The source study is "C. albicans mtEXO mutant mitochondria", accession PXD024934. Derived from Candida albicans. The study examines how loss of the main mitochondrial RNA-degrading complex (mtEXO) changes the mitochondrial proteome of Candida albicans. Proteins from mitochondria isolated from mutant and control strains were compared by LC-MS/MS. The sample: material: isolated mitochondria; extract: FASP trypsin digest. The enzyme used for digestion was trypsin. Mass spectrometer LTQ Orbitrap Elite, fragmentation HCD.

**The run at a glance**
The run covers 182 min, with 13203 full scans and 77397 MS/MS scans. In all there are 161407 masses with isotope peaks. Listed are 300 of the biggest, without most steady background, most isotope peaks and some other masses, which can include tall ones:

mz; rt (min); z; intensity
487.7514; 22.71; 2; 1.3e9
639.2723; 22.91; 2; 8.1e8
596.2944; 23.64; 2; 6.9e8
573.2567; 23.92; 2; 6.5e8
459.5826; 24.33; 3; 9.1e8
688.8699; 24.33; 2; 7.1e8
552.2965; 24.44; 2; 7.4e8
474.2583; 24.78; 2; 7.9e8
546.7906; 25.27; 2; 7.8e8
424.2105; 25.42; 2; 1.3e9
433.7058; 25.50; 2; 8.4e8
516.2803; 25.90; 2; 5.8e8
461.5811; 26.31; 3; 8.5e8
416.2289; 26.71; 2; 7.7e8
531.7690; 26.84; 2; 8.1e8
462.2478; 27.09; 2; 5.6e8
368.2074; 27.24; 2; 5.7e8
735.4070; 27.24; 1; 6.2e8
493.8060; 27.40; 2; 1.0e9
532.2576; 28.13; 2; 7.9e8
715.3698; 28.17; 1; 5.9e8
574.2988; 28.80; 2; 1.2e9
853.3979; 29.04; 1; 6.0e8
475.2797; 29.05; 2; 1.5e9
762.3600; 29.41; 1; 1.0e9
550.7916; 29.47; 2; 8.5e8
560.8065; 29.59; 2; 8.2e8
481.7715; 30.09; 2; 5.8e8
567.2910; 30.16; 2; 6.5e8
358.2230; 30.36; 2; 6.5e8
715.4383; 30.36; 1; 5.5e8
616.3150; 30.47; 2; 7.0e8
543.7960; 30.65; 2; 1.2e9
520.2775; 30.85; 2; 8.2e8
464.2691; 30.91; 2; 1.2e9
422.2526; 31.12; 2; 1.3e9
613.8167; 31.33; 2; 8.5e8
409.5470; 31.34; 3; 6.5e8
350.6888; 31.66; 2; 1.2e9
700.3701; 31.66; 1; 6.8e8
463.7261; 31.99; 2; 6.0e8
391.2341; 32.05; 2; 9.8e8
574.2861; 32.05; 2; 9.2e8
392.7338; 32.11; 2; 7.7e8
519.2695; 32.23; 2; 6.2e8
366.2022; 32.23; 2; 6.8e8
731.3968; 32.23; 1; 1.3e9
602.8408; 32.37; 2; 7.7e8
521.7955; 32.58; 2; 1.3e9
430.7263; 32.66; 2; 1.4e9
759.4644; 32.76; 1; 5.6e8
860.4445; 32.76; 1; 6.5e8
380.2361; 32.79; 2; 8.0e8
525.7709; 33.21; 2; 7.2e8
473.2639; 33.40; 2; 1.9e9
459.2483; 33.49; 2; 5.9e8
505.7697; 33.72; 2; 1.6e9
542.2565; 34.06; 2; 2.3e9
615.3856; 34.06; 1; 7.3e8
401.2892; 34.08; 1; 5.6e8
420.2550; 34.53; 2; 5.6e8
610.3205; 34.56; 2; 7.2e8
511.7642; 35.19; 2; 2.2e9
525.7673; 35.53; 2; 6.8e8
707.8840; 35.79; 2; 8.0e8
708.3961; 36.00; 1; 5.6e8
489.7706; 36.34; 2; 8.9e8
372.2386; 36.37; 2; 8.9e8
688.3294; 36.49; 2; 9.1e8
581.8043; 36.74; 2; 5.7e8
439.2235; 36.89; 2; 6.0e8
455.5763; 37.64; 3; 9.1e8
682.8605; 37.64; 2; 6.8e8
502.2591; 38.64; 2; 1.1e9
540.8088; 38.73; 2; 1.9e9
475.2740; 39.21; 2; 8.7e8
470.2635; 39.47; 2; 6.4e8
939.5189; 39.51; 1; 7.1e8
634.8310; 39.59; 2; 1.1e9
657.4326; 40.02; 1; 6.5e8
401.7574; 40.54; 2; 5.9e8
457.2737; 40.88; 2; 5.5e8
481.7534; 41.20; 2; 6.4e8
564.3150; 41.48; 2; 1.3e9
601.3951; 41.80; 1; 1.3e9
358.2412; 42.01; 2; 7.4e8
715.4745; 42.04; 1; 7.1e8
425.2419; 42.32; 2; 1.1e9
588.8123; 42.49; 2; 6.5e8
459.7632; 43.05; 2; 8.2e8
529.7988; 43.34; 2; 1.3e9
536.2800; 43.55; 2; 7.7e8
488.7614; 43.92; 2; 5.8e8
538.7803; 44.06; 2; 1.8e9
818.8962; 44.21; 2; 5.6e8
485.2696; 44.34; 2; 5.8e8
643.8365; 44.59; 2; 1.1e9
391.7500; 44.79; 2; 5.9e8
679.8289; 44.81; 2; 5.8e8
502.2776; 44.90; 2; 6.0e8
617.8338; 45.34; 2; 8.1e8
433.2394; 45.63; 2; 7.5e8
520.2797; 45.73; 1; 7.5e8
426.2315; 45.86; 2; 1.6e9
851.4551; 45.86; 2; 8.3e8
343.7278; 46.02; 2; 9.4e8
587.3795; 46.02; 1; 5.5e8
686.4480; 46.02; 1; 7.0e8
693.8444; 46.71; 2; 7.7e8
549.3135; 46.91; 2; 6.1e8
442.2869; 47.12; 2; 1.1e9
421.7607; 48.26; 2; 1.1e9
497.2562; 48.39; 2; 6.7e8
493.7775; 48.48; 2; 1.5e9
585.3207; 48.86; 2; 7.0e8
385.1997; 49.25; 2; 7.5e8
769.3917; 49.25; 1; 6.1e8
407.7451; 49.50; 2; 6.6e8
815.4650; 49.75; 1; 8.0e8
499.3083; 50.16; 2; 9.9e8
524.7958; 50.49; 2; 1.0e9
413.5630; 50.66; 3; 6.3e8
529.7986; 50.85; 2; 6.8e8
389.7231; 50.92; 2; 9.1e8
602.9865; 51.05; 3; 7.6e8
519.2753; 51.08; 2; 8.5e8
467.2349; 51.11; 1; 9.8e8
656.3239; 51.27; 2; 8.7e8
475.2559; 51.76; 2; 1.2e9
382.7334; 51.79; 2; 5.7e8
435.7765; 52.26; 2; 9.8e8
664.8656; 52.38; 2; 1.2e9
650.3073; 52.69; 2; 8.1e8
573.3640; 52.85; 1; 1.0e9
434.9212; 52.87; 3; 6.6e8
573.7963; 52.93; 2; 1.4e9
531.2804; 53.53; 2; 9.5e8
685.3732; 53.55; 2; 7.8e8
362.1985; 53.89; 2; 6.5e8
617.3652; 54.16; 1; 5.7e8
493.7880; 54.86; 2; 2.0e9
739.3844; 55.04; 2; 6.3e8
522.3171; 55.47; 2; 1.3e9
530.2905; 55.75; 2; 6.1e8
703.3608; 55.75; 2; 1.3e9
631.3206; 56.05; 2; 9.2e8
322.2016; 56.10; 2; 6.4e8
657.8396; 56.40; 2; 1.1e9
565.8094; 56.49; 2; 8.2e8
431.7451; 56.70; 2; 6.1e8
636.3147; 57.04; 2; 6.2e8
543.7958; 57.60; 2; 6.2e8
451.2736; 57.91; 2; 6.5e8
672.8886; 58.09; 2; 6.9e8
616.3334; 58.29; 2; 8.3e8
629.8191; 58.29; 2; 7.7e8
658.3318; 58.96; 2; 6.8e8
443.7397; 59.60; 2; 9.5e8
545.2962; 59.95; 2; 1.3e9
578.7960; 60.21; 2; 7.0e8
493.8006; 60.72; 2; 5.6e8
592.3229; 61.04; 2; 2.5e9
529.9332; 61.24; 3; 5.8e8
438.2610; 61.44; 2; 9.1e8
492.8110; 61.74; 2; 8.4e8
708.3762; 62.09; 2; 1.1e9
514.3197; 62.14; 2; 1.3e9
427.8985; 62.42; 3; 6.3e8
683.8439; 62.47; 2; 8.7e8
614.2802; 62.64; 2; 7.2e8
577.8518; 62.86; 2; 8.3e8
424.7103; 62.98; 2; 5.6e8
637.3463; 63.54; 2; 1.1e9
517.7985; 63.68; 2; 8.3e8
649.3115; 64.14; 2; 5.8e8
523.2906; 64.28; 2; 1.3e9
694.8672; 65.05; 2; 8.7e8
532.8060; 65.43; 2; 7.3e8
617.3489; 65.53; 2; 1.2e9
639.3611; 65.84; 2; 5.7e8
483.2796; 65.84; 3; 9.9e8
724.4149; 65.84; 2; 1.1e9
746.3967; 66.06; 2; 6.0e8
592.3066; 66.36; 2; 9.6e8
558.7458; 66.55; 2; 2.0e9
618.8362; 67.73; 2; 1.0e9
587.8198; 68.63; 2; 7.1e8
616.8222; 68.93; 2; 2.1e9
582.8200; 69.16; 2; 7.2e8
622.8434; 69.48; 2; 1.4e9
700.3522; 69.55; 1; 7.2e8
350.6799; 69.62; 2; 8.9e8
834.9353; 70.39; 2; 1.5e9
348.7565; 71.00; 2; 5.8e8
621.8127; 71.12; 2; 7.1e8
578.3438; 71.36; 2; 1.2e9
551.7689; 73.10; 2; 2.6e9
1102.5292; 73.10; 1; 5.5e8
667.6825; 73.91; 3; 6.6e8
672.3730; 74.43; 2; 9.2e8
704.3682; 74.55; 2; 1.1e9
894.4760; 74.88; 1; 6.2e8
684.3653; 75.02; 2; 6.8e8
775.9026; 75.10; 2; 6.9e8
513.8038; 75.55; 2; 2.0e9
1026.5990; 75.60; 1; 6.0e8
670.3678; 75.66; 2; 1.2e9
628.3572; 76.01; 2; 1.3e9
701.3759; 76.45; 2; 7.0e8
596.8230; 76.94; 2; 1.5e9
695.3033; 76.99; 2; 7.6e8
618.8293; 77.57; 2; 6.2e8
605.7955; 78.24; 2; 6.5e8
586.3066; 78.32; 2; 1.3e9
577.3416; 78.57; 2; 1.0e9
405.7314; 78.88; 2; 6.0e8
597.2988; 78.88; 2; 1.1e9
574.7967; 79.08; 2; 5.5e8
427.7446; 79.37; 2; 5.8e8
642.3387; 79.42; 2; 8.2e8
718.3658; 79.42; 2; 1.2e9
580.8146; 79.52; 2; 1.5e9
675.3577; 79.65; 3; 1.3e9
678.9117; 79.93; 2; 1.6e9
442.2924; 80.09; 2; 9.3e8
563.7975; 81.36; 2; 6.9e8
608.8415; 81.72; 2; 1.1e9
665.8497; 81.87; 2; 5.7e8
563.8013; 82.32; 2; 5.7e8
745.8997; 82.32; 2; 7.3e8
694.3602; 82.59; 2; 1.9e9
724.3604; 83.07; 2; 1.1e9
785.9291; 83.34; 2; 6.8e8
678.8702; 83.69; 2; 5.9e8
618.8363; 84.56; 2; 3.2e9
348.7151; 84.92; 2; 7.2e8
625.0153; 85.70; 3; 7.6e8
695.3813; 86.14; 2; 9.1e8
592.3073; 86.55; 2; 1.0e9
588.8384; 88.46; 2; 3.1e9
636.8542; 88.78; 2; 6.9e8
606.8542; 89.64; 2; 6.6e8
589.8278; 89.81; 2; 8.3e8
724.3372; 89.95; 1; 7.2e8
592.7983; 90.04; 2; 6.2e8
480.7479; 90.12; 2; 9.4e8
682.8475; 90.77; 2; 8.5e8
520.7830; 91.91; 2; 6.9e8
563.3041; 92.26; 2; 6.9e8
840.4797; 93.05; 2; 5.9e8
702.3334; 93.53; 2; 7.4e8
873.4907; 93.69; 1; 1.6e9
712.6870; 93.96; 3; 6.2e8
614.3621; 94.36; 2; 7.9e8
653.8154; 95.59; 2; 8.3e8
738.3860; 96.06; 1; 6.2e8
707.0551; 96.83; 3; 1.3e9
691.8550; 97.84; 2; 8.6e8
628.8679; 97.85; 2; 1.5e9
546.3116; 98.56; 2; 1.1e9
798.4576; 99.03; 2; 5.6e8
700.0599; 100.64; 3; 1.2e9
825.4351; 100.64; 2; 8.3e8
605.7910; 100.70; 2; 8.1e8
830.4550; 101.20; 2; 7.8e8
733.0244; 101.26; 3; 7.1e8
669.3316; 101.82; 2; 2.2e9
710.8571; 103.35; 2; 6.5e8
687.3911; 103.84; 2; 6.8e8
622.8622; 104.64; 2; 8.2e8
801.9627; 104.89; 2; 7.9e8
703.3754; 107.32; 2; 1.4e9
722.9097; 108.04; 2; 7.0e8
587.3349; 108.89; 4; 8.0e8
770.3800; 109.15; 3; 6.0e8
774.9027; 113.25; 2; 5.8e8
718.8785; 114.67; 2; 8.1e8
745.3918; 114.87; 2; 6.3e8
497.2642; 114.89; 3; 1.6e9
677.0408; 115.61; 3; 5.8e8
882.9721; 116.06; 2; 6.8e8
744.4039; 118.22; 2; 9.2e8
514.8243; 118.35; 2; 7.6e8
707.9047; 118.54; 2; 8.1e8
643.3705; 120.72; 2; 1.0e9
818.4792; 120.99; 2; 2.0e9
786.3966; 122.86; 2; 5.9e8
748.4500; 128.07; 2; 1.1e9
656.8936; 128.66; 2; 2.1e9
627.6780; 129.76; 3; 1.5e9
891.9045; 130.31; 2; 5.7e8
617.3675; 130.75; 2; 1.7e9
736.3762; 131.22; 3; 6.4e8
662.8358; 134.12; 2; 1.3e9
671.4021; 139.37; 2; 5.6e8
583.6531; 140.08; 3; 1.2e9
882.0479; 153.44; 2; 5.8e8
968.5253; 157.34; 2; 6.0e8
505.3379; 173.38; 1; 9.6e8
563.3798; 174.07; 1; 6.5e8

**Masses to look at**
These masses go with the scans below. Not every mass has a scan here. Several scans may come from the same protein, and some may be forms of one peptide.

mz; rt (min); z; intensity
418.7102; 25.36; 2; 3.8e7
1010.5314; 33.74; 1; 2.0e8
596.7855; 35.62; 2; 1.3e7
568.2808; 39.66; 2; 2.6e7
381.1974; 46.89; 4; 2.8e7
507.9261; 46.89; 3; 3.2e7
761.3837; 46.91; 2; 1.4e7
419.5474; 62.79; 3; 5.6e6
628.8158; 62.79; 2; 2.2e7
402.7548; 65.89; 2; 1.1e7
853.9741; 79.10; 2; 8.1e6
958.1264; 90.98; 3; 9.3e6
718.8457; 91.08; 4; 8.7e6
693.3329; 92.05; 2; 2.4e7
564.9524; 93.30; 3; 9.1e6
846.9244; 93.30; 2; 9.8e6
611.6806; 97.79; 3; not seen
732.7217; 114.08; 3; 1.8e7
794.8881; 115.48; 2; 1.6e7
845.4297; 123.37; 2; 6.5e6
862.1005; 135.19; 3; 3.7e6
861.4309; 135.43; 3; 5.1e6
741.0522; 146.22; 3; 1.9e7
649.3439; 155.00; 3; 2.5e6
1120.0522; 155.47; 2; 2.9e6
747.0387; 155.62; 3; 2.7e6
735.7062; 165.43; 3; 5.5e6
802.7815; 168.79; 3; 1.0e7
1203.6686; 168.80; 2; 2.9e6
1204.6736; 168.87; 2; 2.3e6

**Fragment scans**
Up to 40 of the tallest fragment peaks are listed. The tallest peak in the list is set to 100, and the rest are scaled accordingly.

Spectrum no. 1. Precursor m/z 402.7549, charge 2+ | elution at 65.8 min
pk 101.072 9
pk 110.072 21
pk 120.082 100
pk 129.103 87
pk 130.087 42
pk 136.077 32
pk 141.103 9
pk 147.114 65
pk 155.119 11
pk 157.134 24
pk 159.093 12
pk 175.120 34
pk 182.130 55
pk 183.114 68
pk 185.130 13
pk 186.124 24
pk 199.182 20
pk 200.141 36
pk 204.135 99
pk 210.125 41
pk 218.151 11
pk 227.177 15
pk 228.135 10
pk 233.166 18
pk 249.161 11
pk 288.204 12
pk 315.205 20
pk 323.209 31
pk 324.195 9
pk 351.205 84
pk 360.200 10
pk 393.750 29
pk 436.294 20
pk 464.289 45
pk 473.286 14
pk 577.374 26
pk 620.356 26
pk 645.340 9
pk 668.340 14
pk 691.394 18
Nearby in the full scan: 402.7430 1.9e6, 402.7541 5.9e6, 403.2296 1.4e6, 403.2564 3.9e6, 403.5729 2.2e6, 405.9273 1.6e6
Interpretation: not identified

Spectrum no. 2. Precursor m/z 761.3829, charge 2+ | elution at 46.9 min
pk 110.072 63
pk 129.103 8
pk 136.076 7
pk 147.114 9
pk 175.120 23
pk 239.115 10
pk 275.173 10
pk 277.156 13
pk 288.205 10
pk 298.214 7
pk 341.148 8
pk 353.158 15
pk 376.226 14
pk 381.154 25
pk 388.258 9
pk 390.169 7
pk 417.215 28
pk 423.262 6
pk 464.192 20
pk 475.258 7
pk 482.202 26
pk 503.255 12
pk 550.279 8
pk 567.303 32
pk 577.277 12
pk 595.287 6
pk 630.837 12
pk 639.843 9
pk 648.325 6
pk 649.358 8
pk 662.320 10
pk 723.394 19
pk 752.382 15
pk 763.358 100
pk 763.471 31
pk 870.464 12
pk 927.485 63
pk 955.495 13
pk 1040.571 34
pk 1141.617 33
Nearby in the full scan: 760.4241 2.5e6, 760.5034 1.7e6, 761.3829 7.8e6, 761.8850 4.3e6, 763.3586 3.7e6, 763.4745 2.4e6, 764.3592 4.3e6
Interpretation: DGAHTIGFGVPSHAR (prob. 0.99)
Identified fragments: 175.12 [y1] | 567.30 [y5] | 723.39 [y7] | 870.46 [y8] | 927.49 [y9] | 1040.57 [y10] | 1141.62 [y11] | 639.84 [y12(2+)] | 381.15 [b4] | 482.20 [b5] | 595.29 [b6] | 550.28 [y5-NH3] | 630.84 [y12-H2O(2+)] | 464.19 [b5-H2O] | 577.28 [b6-H2O] | 353.16 [a4] | 752.38 [precursor-H2O(2+)] | 239.12 [internal HT] | 110.07 [imm. H]

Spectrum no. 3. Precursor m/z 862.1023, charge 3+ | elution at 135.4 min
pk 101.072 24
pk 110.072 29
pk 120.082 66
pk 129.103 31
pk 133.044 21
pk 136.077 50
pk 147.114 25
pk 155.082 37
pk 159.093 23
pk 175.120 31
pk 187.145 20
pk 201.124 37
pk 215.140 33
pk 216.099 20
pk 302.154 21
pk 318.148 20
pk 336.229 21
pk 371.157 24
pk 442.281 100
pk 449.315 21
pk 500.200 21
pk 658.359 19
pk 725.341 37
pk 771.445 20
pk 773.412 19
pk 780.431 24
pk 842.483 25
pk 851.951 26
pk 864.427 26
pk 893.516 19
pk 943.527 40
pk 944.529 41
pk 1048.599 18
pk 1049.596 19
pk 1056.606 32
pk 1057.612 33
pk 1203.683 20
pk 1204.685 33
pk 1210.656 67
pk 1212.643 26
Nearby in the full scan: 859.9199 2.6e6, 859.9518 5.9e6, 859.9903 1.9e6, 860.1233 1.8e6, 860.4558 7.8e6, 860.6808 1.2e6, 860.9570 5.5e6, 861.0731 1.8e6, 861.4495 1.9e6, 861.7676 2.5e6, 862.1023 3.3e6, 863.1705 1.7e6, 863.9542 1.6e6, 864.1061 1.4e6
Interpretation: HNYPNVISSSLC[+57.0215]PGYLYTDLIR with an M+2 precursor (prob. 0.60)
Identified fragments: 175.12 [y1] | 780.43 [y6] | 893.52 [y7] | 1210.66 [y10] | 725.34 [b6] | 864.43 [y15-NH3(2+)] | 318.15 [internal PGY] | 110.07 [imm. H] | 133.04 [imm. C(cam)] | 136.08 [imm. Y]

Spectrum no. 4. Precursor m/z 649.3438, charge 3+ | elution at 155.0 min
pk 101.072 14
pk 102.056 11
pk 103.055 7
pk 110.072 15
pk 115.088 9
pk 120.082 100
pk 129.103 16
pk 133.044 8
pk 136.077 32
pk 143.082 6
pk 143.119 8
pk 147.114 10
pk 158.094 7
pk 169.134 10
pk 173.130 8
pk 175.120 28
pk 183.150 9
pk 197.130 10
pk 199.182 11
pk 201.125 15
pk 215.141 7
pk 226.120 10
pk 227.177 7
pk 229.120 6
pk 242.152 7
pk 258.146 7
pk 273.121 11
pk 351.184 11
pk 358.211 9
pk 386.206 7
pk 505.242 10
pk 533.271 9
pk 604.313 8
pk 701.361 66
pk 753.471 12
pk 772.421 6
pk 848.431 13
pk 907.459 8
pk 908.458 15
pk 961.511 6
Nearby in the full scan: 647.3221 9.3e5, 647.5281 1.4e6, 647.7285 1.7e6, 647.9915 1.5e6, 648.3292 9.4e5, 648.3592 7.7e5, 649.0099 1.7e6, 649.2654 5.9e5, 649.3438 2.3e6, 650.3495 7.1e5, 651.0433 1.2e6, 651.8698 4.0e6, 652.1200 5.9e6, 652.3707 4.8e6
Interpretation: ASNILEDLQLFPVTNDR with an M+1 precursor (prob. 0.99)
Identified fragments: 175.12 [y1] | 505.24 [y4] | 604.31 [y5] | 701.36 [y6] | 351.18 [y6(2+)] | 848.43 [y7] | 961.51 [y8] | 273.12 [b3] | 386.21 [b4] | 158.09 [y1-NH3] | 358.21 [a4] | 169.13 [internal PV-CO] | 173.13 [internal VT-CO] | 197.13 [internal PV] | 199.18 [internal IL-CO] | 201.13 [internal VT] | 227.18 [internal IL] | 229.12 [internal DL] | 242.15 [internal LQ] | 101.07 [imm. Q] | 102.06 [imm. E] | 120.08 [imm. F]

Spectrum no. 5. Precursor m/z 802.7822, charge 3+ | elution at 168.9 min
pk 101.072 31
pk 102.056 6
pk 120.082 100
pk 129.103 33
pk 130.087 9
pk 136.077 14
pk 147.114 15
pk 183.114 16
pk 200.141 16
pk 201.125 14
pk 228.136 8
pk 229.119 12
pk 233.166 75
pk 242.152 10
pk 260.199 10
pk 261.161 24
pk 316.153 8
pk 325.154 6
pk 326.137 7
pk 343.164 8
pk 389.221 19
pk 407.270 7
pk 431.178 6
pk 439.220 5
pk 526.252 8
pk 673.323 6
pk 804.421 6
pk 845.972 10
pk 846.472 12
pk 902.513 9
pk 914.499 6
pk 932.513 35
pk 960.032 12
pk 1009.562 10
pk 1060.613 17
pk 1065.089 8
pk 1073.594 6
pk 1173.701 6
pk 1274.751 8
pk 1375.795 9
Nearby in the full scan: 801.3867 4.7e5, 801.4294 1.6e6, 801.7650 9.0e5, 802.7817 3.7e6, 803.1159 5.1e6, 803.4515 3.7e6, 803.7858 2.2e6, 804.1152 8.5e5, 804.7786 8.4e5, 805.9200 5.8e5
Interpretation: FIQVDLSDLTTIKPAVEEFLK (prob. 0.99)
Identified fragments: 147.11 [y1] | 260.20 [y2] | 407.27 [y3] | 932.51 [y8] | 1060.61 [y9] | 1173.70 [y10] | 1274.75 [y11] | 1375.80 [y12] | 845.97 [y15(2+)] | 902.51 [y16(2+)] | 960.03 [y17(2+)] | 1009.56 [y18(2+)] | 1073.59 [y19(2+)] | 261.16 [b2] | 389.22 [b3] | 129.10 [y1-H2O] | 130.09 [y1-NH3] | 914.50 [y8-H2O] | 1065.09 [y19-NH3(2+)] | 233.17 [a2] | 183.11 [internal LS-H2O] | 200.14 [internal QV-CO] | 201.13 [internal LS] | 228.14 [internal QV] | 229.12 [internal DL] | 242.15 [internal IQ] | 316.15 [internal DLS] | 343.16 [internal QVD] | 431.18 [internal DLSD] | 526.25 [internal PAVEE] | 673.32 [internal PAVEEF] | 101.07 [imm. Q] | 102.06 [imm. E] | 120.08 [imm. F] | 846.47 [y15(2+) iso1]

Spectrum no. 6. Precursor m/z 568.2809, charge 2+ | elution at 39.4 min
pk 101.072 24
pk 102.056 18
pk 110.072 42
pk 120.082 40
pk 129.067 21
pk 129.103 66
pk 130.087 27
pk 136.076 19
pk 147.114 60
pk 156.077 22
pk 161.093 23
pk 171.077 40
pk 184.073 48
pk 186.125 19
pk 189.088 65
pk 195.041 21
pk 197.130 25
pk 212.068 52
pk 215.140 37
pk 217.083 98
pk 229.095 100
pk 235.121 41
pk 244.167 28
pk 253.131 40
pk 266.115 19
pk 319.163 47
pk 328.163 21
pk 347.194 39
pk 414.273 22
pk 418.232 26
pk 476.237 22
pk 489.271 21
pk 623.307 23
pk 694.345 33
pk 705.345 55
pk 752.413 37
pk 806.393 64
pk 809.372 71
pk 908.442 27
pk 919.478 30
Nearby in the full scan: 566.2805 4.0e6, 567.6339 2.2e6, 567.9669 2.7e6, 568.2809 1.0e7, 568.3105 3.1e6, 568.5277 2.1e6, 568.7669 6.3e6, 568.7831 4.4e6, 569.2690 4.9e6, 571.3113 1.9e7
Interpretation: TDLTSEAVGDK (prob. 0.99)
Identified fragments: 147.11 [y1] | 319.16 [y3] | 418.23 [y4] | 489.27 [y5] | 705.35 [y7] | 806.39 [y8] | 919.48 [y9] | 217.08 [b2] | 129.10 [y1-H2O] | 130.09 [y1-NH3] | 189.09 [a2] | 102.06 [imm. E]
Apparently also in the isolation window: NNVDAFEAEK (2+), giving 229.10 [b2] | 328.16 [b3] | 347.19 [y3] | 476.24 [y4] | 623.31 [y5] | 694.35 [y6] | 809.37 [y7] | 908.44 [y8]

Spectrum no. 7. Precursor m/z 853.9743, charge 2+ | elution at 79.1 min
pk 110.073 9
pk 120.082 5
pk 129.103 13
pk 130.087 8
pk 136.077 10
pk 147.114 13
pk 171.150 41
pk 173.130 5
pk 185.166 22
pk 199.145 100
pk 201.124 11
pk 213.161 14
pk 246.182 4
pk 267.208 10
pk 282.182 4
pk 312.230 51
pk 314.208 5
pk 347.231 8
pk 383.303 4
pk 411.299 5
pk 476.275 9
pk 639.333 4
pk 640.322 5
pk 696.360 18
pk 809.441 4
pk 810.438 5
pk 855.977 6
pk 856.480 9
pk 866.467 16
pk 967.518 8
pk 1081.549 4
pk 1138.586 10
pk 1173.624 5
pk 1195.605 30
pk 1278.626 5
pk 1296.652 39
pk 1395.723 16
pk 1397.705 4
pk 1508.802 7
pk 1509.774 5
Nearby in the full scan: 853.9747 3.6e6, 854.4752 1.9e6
Interpretation: VVIVTGGNTGLGYETVK (prob. 0.99)
Identified fragments: 147.11 [y1] | 246.18 [y2] | 347.23 [y3] | 476.28 [y4] | 639.33 [y5] | 696.36 [y6] | 809.44 [y7] | 866.47 [y8] | 967.52 [y9] | 1081.55 [y10] | 1138.59 [y11] | 1195.61 [y12] | 1296.65 [y13] | 1395.72 [y14] | 1508.80 [y15] | 199.15 [b2] | 312.23 [b3] | 411.30 [b4] | 129.10 [y1-H2O] | 130.09 [y1-NH3] | 640.32 [y13-NH3(2+)] | 171.15 [a2] | 383.30 [a4] | 173.13 [internal VT-CO] | 185.17 [internal VI-CO] | 201.12 [internal VT] | 213.16 [internal VI] | 314.21 [internal IVT] | 136.08 [imm. Y]

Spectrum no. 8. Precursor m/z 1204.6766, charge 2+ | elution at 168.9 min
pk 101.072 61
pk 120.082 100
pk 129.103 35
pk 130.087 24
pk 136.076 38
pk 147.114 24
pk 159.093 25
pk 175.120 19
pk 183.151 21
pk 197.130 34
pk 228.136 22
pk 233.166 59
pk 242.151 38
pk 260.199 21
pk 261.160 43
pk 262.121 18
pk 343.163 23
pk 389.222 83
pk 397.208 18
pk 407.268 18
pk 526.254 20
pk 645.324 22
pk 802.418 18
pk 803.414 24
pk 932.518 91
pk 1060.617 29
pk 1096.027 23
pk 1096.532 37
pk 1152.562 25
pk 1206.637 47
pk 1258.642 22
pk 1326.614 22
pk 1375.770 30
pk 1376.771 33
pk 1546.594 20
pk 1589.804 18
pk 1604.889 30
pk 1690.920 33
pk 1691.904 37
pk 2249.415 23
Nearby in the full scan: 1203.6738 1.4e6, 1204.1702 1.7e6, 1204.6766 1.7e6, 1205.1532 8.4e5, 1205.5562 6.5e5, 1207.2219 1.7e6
Interpretation: FIQVDLSDLTTIKPAVEEFLK with an M+2 precursor (prob. 0.99)
Identified fragments: 147.11 [y1] | 260.20 [y2] | 407.27 [y3] | 932.52 [y8] | 1060.62 [y9] | 1375.77 [y12] | 1690.92 [y15] | 261.16 [b2] | 389.22 [b3] | 129.10 [y1-H2O] | 130.09 [y1-NH3] | 233.17 [a2] | 228.14 [internal QV] | 242.15 [internal IQ] | 343.16 [internal QVD] | 397.21 [internal PAVE] | 526.25 [internal PAVEE] | 101.07 [imm. Q] | 120.08 [imm. F] | 1376.77 [y12 iso1]

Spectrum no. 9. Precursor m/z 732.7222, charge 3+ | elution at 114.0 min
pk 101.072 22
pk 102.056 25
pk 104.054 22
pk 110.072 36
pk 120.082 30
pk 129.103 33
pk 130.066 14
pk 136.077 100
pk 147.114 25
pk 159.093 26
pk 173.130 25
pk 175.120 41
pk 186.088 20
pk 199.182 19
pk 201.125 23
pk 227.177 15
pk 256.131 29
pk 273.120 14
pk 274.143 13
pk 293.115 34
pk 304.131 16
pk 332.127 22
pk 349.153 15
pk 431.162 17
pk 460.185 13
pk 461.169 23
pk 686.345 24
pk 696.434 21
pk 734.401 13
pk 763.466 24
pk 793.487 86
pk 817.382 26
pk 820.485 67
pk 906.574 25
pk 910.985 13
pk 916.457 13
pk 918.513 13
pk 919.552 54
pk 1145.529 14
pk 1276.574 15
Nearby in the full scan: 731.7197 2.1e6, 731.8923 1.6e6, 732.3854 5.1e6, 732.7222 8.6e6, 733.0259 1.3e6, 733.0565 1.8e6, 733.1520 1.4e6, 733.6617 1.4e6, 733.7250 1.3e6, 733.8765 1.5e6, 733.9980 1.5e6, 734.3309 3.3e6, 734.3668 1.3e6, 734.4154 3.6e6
Interpretation: QGYELQWGTNVVGPHLLQR with an M+1 precursor (prob. 0.90)
Identified fragments: 175.12 [y1] | 763.47 [y6] | 820.49 [y7] | 919.55 [y8] | 186.09 [b2] | 349.15 [b3] | 332.13 [b3-NH3] | 460.19 [b4-H2O] | 461.17 [b4-NH3] | 101.07 [a1] | 199.18 [internal LL-CO] | 227.18 [internal LL] | 273.12 [internal GTN] | 293.12 [internal YE] | 102.06 [imm. E] | 110.07 [imm. H] | 136.08 [imm. Y] | 159.09 [imm. W]

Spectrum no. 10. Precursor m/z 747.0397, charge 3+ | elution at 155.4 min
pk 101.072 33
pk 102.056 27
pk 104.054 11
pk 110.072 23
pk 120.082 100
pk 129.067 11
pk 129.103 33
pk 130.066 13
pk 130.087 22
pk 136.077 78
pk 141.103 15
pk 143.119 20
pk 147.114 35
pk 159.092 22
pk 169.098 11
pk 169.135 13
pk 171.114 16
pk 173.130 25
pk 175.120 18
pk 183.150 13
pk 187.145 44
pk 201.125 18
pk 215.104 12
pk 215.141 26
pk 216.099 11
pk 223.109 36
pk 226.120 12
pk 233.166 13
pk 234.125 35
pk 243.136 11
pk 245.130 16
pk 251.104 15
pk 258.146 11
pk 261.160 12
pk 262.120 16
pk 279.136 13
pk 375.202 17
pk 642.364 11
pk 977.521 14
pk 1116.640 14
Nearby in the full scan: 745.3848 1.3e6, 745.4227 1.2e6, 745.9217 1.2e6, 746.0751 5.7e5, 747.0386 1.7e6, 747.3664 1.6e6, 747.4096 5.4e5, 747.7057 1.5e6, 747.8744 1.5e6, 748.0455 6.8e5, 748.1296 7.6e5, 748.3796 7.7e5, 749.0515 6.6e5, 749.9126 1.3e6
Interpretation: SYVDNLFEQLANENDVLQK (prob. 0.60)
Identified fragments: 147.11 [y1] | 251.10 [b2] | 129.10 [y1-H2O] | 130.09 [y1-NH3] | 258.15 [y2-NH3] | 223.11 [a2] | 375.20 [internal NLF] | 101.07 [imm. Q] | 102.06 [imm. E] | 120.08 [imm. F] | 136.08 [imm. Y]

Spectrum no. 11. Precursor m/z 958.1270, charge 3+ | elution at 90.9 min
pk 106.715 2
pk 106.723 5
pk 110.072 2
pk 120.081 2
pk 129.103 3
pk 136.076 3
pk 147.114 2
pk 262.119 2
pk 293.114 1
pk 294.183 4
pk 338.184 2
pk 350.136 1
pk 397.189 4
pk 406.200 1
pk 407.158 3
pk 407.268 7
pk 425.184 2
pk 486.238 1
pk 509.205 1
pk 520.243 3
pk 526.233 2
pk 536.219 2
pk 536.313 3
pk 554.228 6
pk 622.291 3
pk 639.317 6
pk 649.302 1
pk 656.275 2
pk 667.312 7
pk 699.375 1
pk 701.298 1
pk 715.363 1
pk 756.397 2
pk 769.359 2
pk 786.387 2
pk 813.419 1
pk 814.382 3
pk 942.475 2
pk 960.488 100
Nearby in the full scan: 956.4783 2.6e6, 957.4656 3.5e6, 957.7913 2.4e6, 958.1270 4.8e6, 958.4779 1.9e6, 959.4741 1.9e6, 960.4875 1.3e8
Interpretation: QMLHGFWASKPTYTESQYPDLQDK with an M+2 precursor (prob. 0.60)
Identified fragments: 147.11 [y1] | 715.36 [y6] | 486.24 [b8(2+)] | 129.10 [y1-H2O] | 110.07 [imm. H] | 120.08 [imm. F] | 136.08 [imm. Y]

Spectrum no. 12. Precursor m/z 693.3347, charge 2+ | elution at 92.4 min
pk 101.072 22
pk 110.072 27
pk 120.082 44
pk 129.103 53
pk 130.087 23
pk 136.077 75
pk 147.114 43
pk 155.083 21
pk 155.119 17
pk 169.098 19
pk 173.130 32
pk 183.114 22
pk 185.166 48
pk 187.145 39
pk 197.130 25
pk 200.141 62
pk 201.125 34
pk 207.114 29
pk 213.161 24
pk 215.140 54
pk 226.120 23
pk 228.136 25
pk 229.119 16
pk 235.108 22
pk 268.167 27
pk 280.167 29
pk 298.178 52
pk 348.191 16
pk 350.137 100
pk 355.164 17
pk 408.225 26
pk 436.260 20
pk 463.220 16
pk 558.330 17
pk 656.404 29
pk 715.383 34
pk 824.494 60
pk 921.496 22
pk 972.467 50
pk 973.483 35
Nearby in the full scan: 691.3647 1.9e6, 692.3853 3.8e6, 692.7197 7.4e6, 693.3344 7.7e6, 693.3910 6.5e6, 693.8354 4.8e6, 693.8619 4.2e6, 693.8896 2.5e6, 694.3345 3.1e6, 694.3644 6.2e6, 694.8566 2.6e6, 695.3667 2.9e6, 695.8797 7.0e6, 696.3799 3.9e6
Interpretation: not identified

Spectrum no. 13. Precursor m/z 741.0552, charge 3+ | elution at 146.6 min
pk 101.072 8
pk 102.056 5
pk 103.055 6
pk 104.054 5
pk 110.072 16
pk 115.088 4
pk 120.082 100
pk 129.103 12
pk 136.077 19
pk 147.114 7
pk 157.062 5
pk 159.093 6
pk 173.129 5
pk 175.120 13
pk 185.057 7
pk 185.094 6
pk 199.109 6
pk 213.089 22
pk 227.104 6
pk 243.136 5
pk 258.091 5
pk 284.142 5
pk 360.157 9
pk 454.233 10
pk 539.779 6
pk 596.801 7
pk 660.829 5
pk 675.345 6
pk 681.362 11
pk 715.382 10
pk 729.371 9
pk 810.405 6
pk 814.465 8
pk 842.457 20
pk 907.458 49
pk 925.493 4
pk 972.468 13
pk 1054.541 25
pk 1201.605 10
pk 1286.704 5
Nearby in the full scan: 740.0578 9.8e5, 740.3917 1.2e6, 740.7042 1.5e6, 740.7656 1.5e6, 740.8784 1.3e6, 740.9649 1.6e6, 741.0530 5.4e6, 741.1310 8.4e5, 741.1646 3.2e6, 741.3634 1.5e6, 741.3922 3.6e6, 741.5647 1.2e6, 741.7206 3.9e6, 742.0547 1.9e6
Interpretation: none found

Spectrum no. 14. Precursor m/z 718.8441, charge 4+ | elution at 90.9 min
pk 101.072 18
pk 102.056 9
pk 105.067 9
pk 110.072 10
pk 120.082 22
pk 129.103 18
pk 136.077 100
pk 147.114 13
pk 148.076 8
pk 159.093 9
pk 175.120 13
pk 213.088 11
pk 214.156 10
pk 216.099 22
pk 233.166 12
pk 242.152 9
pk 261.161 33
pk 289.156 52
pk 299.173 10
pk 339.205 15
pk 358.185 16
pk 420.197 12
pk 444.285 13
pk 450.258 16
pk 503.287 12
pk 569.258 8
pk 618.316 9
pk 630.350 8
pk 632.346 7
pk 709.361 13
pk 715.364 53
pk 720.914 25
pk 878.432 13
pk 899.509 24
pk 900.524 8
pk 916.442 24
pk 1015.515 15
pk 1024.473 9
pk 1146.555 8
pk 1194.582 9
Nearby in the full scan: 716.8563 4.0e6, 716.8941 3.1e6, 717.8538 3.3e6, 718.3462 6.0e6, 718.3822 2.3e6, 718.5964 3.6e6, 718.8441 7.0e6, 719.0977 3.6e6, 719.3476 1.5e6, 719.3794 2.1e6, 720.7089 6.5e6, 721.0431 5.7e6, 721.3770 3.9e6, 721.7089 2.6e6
Interpretation: QMLHGFWASKPTYTESQYPDLQDK with an M+2 precursor (prob. 0.40) or Q[+0.9840]MLHGFWASKPTYTESQYPDLQDK with an M+1 precursor (prob. 0.10) or QMLHGFWASKPTYTESQ[+0.9840]YPDLQDK with an M+1 precursor (prob. 0.05)
Either deamidation, or the instrument picked a heavier isotope.
Identified fragments under the best match: 147.11 [y1] | 503.29 [y4] | 618.32 [y5] | 715.36 [y6] | 358.19 [y6(2+)] | 878.43 [y7] | 129.10 [y1-H2O] | 101.07 [a1] | 569.26 [internal PDLQD] | 102.06 [imm. E] | 110.07 [imm. H] | 120.08 [imm. F] | 136.08 [imm. Y] | 159.09 [imm. W]

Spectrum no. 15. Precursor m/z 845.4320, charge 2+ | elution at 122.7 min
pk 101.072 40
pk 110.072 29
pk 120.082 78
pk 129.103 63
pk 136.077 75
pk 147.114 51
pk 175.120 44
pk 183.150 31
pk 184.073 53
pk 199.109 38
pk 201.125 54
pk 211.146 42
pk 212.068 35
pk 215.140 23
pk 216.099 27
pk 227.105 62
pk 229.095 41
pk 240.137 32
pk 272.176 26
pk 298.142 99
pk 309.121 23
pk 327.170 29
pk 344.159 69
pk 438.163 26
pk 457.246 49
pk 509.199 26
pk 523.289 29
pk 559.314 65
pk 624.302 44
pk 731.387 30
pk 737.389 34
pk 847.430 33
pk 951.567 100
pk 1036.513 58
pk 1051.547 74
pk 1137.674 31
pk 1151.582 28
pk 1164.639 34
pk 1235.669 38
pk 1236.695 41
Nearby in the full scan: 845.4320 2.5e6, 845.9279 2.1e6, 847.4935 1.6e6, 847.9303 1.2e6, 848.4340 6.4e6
Interpretation: NNPEAISNILTNFDK (prob. 0.99)
Identified fragments: 147.11 [y1] | 624.30 [y5] | 737.39 [y6] | 1051.55 [y9] | 1164.64 [y10] | 1235.67 [y11] | 731.39 [y13(2+)] | 229.10 [b2] | 129.10 [y1-H2O] | 212.07 [b2-NH3] | 309.12 [b3-NH3] | 438.16 [b4-NH3] | 509.20 [b5-NH3] | 298.14 [internal PEA] | 120.08 [imm. F]

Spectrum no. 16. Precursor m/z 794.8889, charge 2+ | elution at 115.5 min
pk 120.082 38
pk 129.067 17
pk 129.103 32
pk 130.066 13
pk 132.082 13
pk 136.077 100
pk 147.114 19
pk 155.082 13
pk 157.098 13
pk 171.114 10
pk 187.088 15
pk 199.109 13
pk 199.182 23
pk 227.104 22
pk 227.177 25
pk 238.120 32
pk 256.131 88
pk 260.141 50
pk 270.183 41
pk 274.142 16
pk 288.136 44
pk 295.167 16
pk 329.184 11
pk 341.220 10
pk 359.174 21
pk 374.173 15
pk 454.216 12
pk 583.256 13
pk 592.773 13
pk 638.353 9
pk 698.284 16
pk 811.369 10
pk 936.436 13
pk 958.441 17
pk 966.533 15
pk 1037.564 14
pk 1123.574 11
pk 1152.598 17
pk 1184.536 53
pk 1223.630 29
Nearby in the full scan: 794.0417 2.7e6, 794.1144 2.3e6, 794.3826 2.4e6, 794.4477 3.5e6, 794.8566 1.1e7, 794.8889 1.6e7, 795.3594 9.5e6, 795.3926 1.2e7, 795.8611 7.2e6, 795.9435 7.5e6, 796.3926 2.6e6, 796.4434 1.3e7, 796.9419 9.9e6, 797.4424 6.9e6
Interpretation: TWAYLDKETDAYL (prob. 0.90)
Identified fragments: 295.17 [y2] | 288.14 [b2] | 359.17 [b3] | 936.44 [y8-H2O] | 260.14 [a2] | 136.08 [imm. Y]
Apparently also in the isolation window: ATTMPEFIDEC[+57.0215]FK (2+), giving 147.11 [y1] | 274.14 [b3] | 583.26 [y4] | 698.28 [y5] | 811.37 [y6] | 1184.54 [y9]

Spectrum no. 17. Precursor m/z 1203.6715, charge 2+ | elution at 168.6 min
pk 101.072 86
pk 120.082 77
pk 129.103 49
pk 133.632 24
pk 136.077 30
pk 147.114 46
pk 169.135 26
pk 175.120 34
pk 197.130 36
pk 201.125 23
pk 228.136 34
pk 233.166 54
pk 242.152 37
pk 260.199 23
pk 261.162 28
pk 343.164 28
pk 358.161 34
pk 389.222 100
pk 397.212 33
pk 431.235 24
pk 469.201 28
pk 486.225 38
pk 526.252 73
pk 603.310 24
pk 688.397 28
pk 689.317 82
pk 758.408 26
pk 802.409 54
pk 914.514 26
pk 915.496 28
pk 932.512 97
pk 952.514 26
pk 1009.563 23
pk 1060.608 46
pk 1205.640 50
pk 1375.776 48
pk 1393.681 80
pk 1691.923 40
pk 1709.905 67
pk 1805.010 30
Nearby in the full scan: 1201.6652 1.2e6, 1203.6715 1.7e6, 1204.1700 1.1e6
The same neutral mass as scan 5, at another charge and at about the same time. Recurring here: that scan's b2, b3, y1, y2, y8, y9, y12 and y18(2+).
Interpretation: FIQVDLSDLTTIKPAVEEFLK (prob. 0.90)
Identified fragments: 147.11 [y1] | 260.20 [y2] | 932.51 [y8] | 1060.61 [y9] | 1375.78 [y12] | 688.40 [y12(2+)] | 1009.56 [y18(2+)] | 261.16 [b2] | 389.22 [b3] | 603.31 [b5] | 129.10 [y1-H2O] | 914.51 [y8-H2O] | 915.50 [y8-NH3] | 233.17 [a2] | 343.16 [internal QVD] | 358.16 [internal VEE] | 397.21 [internal PAVE] | 526.25 [internal PAVEE] | 101.07 [imm. Q] | 120.08 [imm. F]

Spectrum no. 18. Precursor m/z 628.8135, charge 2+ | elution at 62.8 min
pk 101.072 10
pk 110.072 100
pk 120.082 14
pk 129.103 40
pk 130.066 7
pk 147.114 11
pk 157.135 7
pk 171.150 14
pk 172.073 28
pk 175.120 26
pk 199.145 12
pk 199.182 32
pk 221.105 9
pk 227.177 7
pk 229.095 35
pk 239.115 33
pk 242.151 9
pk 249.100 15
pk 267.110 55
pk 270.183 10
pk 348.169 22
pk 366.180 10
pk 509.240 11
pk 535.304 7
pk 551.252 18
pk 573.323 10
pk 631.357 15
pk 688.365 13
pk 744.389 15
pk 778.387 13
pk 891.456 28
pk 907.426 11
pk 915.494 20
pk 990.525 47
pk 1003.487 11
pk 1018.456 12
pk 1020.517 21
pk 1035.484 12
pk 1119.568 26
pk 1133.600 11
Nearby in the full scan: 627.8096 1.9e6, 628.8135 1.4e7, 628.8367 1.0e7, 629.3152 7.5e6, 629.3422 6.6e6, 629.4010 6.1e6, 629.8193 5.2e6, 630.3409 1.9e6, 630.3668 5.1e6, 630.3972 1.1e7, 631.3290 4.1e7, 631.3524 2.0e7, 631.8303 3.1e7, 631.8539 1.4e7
Interpretation: HEVFGNPMGLR (prob. 0.90)
Identified fragments: 175.12 [y1] | 573.32 [y5] | 744.39 [y7] | 891.46 [y8] | 990.53 [y9] | 1119.57 [y10] | 267.11 [b2] | 366.18 [b3] | 249.10 [b2-H2O] | 348.17 [b3-H2O] | 239.12 [a2] | 172.07 [internal GN] | 110.07 [imm. H] | 120.08 [imm. F]

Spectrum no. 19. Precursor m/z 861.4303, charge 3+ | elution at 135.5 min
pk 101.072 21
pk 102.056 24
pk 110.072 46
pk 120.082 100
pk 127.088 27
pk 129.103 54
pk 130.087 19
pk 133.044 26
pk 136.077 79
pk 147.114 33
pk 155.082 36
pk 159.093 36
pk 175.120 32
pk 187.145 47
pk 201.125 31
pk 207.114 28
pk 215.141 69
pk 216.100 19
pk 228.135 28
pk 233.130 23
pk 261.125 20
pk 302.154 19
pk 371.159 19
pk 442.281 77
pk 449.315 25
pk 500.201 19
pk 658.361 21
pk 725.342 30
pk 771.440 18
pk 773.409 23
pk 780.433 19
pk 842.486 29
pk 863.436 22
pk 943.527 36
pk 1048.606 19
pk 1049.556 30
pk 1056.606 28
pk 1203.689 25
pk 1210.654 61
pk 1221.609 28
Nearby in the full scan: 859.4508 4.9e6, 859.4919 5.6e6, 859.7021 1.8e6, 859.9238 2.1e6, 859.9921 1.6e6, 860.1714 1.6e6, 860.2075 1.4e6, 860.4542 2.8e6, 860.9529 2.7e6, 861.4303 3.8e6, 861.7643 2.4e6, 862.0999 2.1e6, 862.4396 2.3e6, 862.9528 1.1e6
Interpretation: HNYPNVISSSLC[+57.0215]PGYLYTDLIR (prob. 0.60)
Identified fragments: 175.12 [y1] | 780.43 [y6] | 1210.65 [y10] | 725.34 [b6] | 110.07 [imm. H] | 133.04 [imm. C(cam)] | 136.08 [imm. Y]
Apparently also in the isolation window: QSTAEFLTAITDPIGR (2+), giving 216.10 [b2] | 442.28 [y4] | 771.44 [y7] | 943.53 [y9] | 1056.61 [y10]

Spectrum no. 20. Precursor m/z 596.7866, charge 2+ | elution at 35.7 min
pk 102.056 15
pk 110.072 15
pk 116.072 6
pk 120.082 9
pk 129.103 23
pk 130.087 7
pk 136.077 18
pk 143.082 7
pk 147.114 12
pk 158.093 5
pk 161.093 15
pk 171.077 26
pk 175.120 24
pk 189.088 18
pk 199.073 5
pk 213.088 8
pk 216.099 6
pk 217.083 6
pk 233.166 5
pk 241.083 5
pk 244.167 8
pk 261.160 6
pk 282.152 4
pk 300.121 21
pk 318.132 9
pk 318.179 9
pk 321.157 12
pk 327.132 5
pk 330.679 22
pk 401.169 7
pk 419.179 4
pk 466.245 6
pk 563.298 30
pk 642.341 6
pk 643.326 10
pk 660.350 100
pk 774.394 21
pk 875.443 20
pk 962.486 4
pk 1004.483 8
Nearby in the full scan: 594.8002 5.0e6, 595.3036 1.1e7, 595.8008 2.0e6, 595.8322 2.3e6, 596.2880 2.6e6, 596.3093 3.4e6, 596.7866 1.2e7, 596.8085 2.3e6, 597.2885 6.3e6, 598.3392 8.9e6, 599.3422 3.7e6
Interpretation: TSETNPPGFSR (prob. 0.99)
Identified fragments: 175.12 [y1] | 466.25 [y4] | 563.30 [y5] | 282.15 [y5(2+)] | 660.35 [y6] | 330.68 [y6(2+)] | 774.39 [y7] | 875.44 [y8] | 1004.48 [y9] | 189.09 [b2] | 318.13 [b3] | 419.18 [b4] | 158.09 [y1-NH3] | 642.34 [y6-H2O] | 643.33 [y6-NH3] | 171.08 [b2-H2O] | 300.12 [b3-H2O] | 401.17 [b4-H2O] | 161.09 [a2] | 199.07 [internal SE-H2O] | 216.10 [internal TN] | 217.08 [internal SE] | 102.06 [imm. E] | 120.08 [imm. F]

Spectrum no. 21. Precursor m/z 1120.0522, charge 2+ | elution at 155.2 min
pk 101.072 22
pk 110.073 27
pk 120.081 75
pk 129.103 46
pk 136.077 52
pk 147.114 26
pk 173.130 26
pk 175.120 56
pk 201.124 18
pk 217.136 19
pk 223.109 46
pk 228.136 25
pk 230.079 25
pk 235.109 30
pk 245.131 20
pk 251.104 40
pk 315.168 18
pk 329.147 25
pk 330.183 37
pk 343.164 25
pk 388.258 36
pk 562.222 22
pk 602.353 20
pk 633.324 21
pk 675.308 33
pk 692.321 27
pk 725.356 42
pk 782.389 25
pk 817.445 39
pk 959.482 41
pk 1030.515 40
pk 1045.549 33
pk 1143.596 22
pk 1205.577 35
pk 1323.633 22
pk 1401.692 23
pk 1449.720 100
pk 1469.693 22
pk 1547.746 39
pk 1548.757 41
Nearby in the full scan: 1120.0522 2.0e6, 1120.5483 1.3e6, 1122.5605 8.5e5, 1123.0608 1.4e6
Interpretation: SYVDNLFEQLANENDVLQK (prob. 0.90)
Identified fragments: 147.11 [y1] | 388.26 [y3] | 602.35 [y5] | 959.48 [y8] | 1030.52 [y9] | 1143.60 [y10] | 1547.75 [y13] | 251.10 [b2] | 692.32 [b6] | 129.10 [y1-H2O] | 562.22 [b5-NH3] | 675.31 [b6-NH3] | 223.11 [a2] | 329.15 [internal VDN] | 343.16 [internal DNL] | 101.07 [imm. Q] | 120.08 [imm. F] | 136.08 [imm. Y] | 1548.76 [y13 iso1]

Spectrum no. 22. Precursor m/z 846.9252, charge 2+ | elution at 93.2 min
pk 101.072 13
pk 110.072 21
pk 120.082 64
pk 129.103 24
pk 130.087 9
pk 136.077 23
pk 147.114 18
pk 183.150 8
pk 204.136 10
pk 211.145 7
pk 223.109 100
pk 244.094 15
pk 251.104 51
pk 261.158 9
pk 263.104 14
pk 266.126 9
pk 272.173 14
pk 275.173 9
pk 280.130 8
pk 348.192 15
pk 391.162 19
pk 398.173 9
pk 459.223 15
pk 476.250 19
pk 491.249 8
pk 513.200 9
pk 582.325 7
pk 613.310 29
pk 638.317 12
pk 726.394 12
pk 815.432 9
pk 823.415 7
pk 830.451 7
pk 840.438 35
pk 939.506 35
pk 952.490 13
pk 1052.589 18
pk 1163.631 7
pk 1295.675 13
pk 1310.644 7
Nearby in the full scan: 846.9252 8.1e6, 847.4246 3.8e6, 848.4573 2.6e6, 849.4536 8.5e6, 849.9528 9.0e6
Interpretation: SYFDQLVNLHQSNK (prob. 0.99)
Identified fragments: 147.11 [y1] | 261.16 [y2] | 348.19 [y3] | 476.25 [y4] | 613.31 [y5] | 726.39 [y6] | 840.44 [y7] | 939.51 [y8] | 1052.59 [y9] | 1295.68 [y11] | 251.10 [b2] | 398.17 [b3] | 513.20 [b4] | 129.10 [y1-H2O] | 130.09 [y1-NH3] | 459.22 [y4-NH3] | 823.42 [y7-NH3] | 1163.63 [y10-NH3] | 223.11 [a2] | 244.09 [internal DQ] | 263.10 [internal FD] | 266.13 [internal HQ] | 391.16 [internal FDQ] | 101.07 [imm. Q] | 110.07 [imm. H] | 120.08 [imm. F] | 136.08 [imm. Y]

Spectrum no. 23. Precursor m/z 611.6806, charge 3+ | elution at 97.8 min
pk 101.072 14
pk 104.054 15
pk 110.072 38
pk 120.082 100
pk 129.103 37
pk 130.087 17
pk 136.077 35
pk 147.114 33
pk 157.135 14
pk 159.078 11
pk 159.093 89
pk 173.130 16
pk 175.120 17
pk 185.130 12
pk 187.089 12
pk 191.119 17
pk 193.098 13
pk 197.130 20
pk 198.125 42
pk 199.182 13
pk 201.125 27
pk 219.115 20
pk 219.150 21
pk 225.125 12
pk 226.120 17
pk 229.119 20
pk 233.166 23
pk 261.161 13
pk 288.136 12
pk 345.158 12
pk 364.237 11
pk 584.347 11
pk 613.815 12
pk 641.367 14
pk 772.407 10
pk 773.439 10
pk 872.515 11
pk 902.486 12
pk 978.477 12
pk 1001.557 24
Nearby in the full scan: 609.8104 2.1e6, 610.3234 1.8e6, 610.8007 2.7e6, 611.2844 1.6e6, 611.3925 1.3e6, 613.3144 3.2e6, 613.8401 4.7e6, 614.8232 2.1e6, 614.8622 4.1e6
Interpretation: IDIIIHNAGIMGPPVGSK with an M+1 precursor (prob. 0.90)
Identified fragments: 147.11 [y1] | 584.35 [y6] | 641.37 [y7] | 772.41 [y8] | 229.12 [b2] | 129.10 [y1-H2O] | 130.09 [y1-NH3] | 872.52 [b8-H2O] | 201.13 [a2] | 364.24 [internal IIH] | 104.05 [imm. M] | 110.07 [imm. H]

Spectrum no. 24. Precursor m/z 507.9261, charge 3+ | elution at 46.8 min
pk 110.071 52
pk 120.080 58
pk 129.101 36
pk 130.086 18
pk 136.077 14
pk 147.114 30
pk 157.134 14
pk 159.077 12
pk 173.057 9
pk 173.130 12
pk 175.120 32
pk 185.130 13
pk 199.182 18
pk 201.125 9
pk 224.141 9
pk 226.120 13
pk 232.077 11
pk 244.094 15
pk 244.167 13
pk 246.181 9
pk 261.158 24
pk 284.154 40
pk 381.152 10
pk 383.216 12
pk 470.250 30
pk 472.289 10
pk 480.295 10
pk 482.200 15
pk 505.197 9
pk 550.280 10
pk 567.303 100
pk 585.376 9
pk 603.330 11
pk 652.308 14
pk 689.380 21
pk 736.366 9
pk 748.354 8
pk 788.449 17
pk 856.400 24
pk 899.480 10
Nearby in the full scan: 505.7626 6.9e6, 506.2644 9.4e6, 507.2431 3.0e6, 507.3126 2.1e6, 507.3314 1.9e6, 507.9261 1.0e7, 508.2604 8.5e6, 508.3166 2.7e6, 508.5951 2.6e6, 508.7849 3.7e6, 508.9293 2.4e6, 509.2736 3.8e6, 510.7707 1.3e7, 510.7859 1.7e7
The same neutral mass as scan 2, in a different charge state and at about the same time. The peaks in common include scan 2's b4, b5, y1 and y5.
Interpretation: DGAHTIGFGVPSHAR (prob. 0.99)
Identified fragments: 175.12 [y1] | 383.22 [y3] | 470.25 [y4] | 567.30 [y5] | 284.15 [y5(2+)] | 173.06 [b2] | 244.09 [b3] | 381.15 [b4] | 482.20 [b5] | 652.31 [b7] | 856.40 [b9] | 550.28 [y5-NH3] | 110.07 [imm. H] | 120.08 [imm. F]

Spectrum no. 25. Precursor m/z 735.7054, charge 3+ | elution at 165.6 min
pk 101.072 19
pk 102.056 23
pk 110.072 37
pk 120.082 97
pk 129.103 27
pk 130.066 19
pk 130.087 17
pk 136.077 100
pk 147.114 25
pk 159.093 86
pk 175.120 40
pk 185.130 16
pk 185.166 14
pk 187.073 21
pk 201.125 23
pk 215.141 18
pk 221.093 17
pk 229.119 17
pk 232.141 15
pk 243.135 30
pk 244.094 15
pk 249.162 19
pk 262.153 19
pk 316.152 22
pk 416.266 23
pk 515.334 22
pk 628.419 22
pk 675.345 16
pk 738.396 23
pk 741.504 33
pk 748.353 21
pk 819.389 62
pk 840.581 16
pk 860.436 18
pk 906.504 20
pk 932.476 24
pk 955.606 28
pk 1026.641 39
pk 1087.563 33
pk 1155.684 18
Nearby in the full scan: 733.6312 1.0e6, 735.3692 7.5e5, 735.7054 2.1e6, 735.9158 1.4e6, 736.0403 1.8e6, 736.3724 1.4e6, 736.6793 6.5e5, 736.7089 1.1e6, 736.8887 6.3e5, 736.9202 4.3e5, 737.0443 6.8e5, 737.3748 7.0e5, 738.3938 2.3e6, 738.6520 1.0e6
Interpretation: SLRPSGDFLNWLAEEVESR (prob. 0.90)
Identified fragments: 175.12 [y1] | 262.15 [y2] | 748.35 [y6] | 819.39 [y7] | 932.48 [y8] | 201.13 [b2] | 860.44 [b8] | 1087.56 [b10] | 316.15 [internal VES] | 102.06 [imm. E] | 120.08 [imm. F] | 159.09 [imm. W]

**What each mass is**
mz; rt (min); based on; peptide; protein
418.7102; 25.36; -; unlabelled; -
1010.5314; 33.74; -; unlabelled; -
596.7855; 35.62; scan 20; TSETNPPGFSR; Uncharacterized protein (Q5AEE8)
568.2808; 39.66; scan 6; TDLTSEAVGDK; Uncharacterized protein (Q5AEE8)
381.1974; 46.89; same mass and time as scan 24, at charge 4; DGAHTIGFGVPSHAR; Uncharacterized protein (Q5AEE8)
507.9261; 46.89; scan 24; DGAHTIGFGVPSHAR; Uncharacterized protein (Q5AEE8)
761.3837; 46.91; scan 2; DGAHTIGFGVPSHAR; Uncharacterized protein (Q5AEE8)
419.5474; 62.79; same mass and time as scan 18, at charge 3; HEVFGNPMGLR; SIL1
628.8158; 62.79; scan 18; HEVFGNPMGLR; SIL1
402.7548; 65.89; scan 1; unlabelled; -
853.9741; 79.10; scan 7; VVIVTGGNTGLGYETVK; Uncharacterized protein (Q5AEE8)
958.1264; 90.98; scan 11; QMLHGFWASKPTYTESQYPDLQDK with an M+2 precursor (uncertain); Uncharacterized protein (Q5AEE8), if the peptide is right
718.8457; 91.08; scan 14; QMLHGFWASKPTYTESQYPDLQDK with an M+2 precursor (only a guess); Uncharacterized protein (Q5AEE8), if the peptide is right
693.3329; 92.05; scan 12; unlabelled; -
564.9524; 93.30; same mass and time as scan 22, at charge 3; SYFDQLVNLHQSNK; SIL1
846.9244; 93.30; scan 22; SYFDQLVNLHQSNK; SIL1
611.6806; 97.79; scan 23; IDIIIHNAGIMGPPVGSK with an M+1 precursor; Uncharacterized protein (Q5AEE8)
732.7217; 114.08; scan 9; QGYELQWGTNVVGPHLLQR with an M+1 precursor; Uncharacterized protein (Q5AEE8)
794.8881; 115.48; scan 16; TWAYLDKETDAYL; Uncharacterized protein (Q5AEE8)
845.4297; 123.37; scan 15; NNPEAISNILTNFDK; SIL1
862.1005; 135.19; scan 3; HNYPNVISSSLC[+57.0215]PGYLYTDLIR with an M+2 precursor (uncertain); Uncharacterized protein (Q5AEE8), if the peptide is right
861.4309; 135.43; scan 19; HNYPNVISSSLC[+57.0215]PGYLYTDLIR (uncertain); Uncharacterized protein (Q5AEE8), if the peptide is right
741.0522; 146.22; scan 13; unlabelled; -
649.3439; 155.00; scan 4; ASNILEDLQLFPVTNDR with an M+1 precursor; SIL1
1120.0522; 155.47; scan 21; SYVDNLFEQLANENDVLQK; SIL1
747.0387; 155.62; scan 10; SYVDNLFEQLANENDVLQK (uncertain); SIL1, if the peptide is right
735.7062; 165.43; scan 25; SLRPSGDFLNWLAEEVESR; SIL1
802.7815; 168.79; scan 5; FIQVDLSDLTTIKPAVEEFLK; Uncharacterized protein (Q5AEE8)
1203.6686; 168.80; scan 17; FIQVDLSDLTTIKPAVEEFLK; Uncharacterized protein (Q5AEE8)
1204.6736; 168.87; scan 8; FIQVDLSDLTTIKPAVEEFLK with an M+2 precursor; Uncharacterized protein (Q5AEE8)

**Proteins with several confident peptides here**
- Scans 2, 5, 6, 7, 8, 9, 16, 17, 20, 23 and 24: 8 peptides of Uncharacterized protein (CAALFM_C303210WA, Q5AEE8). These scans cover residues 40-56, 100-120, 125-142, 145-163, 172-182 and 295-333 of its 333 residues. Scans 3, 11, 14 and 19 may belong here too.
- Scans 4, 15, 18, 21, 22 and 25: 6 peptides of Nucleotide exchange factor SIL1 (SIL1, Q5A360). These scans cover residues 213-246, 292-308, 340-372 and 397-407 of its 414 residues. Scan 10 may belong here too.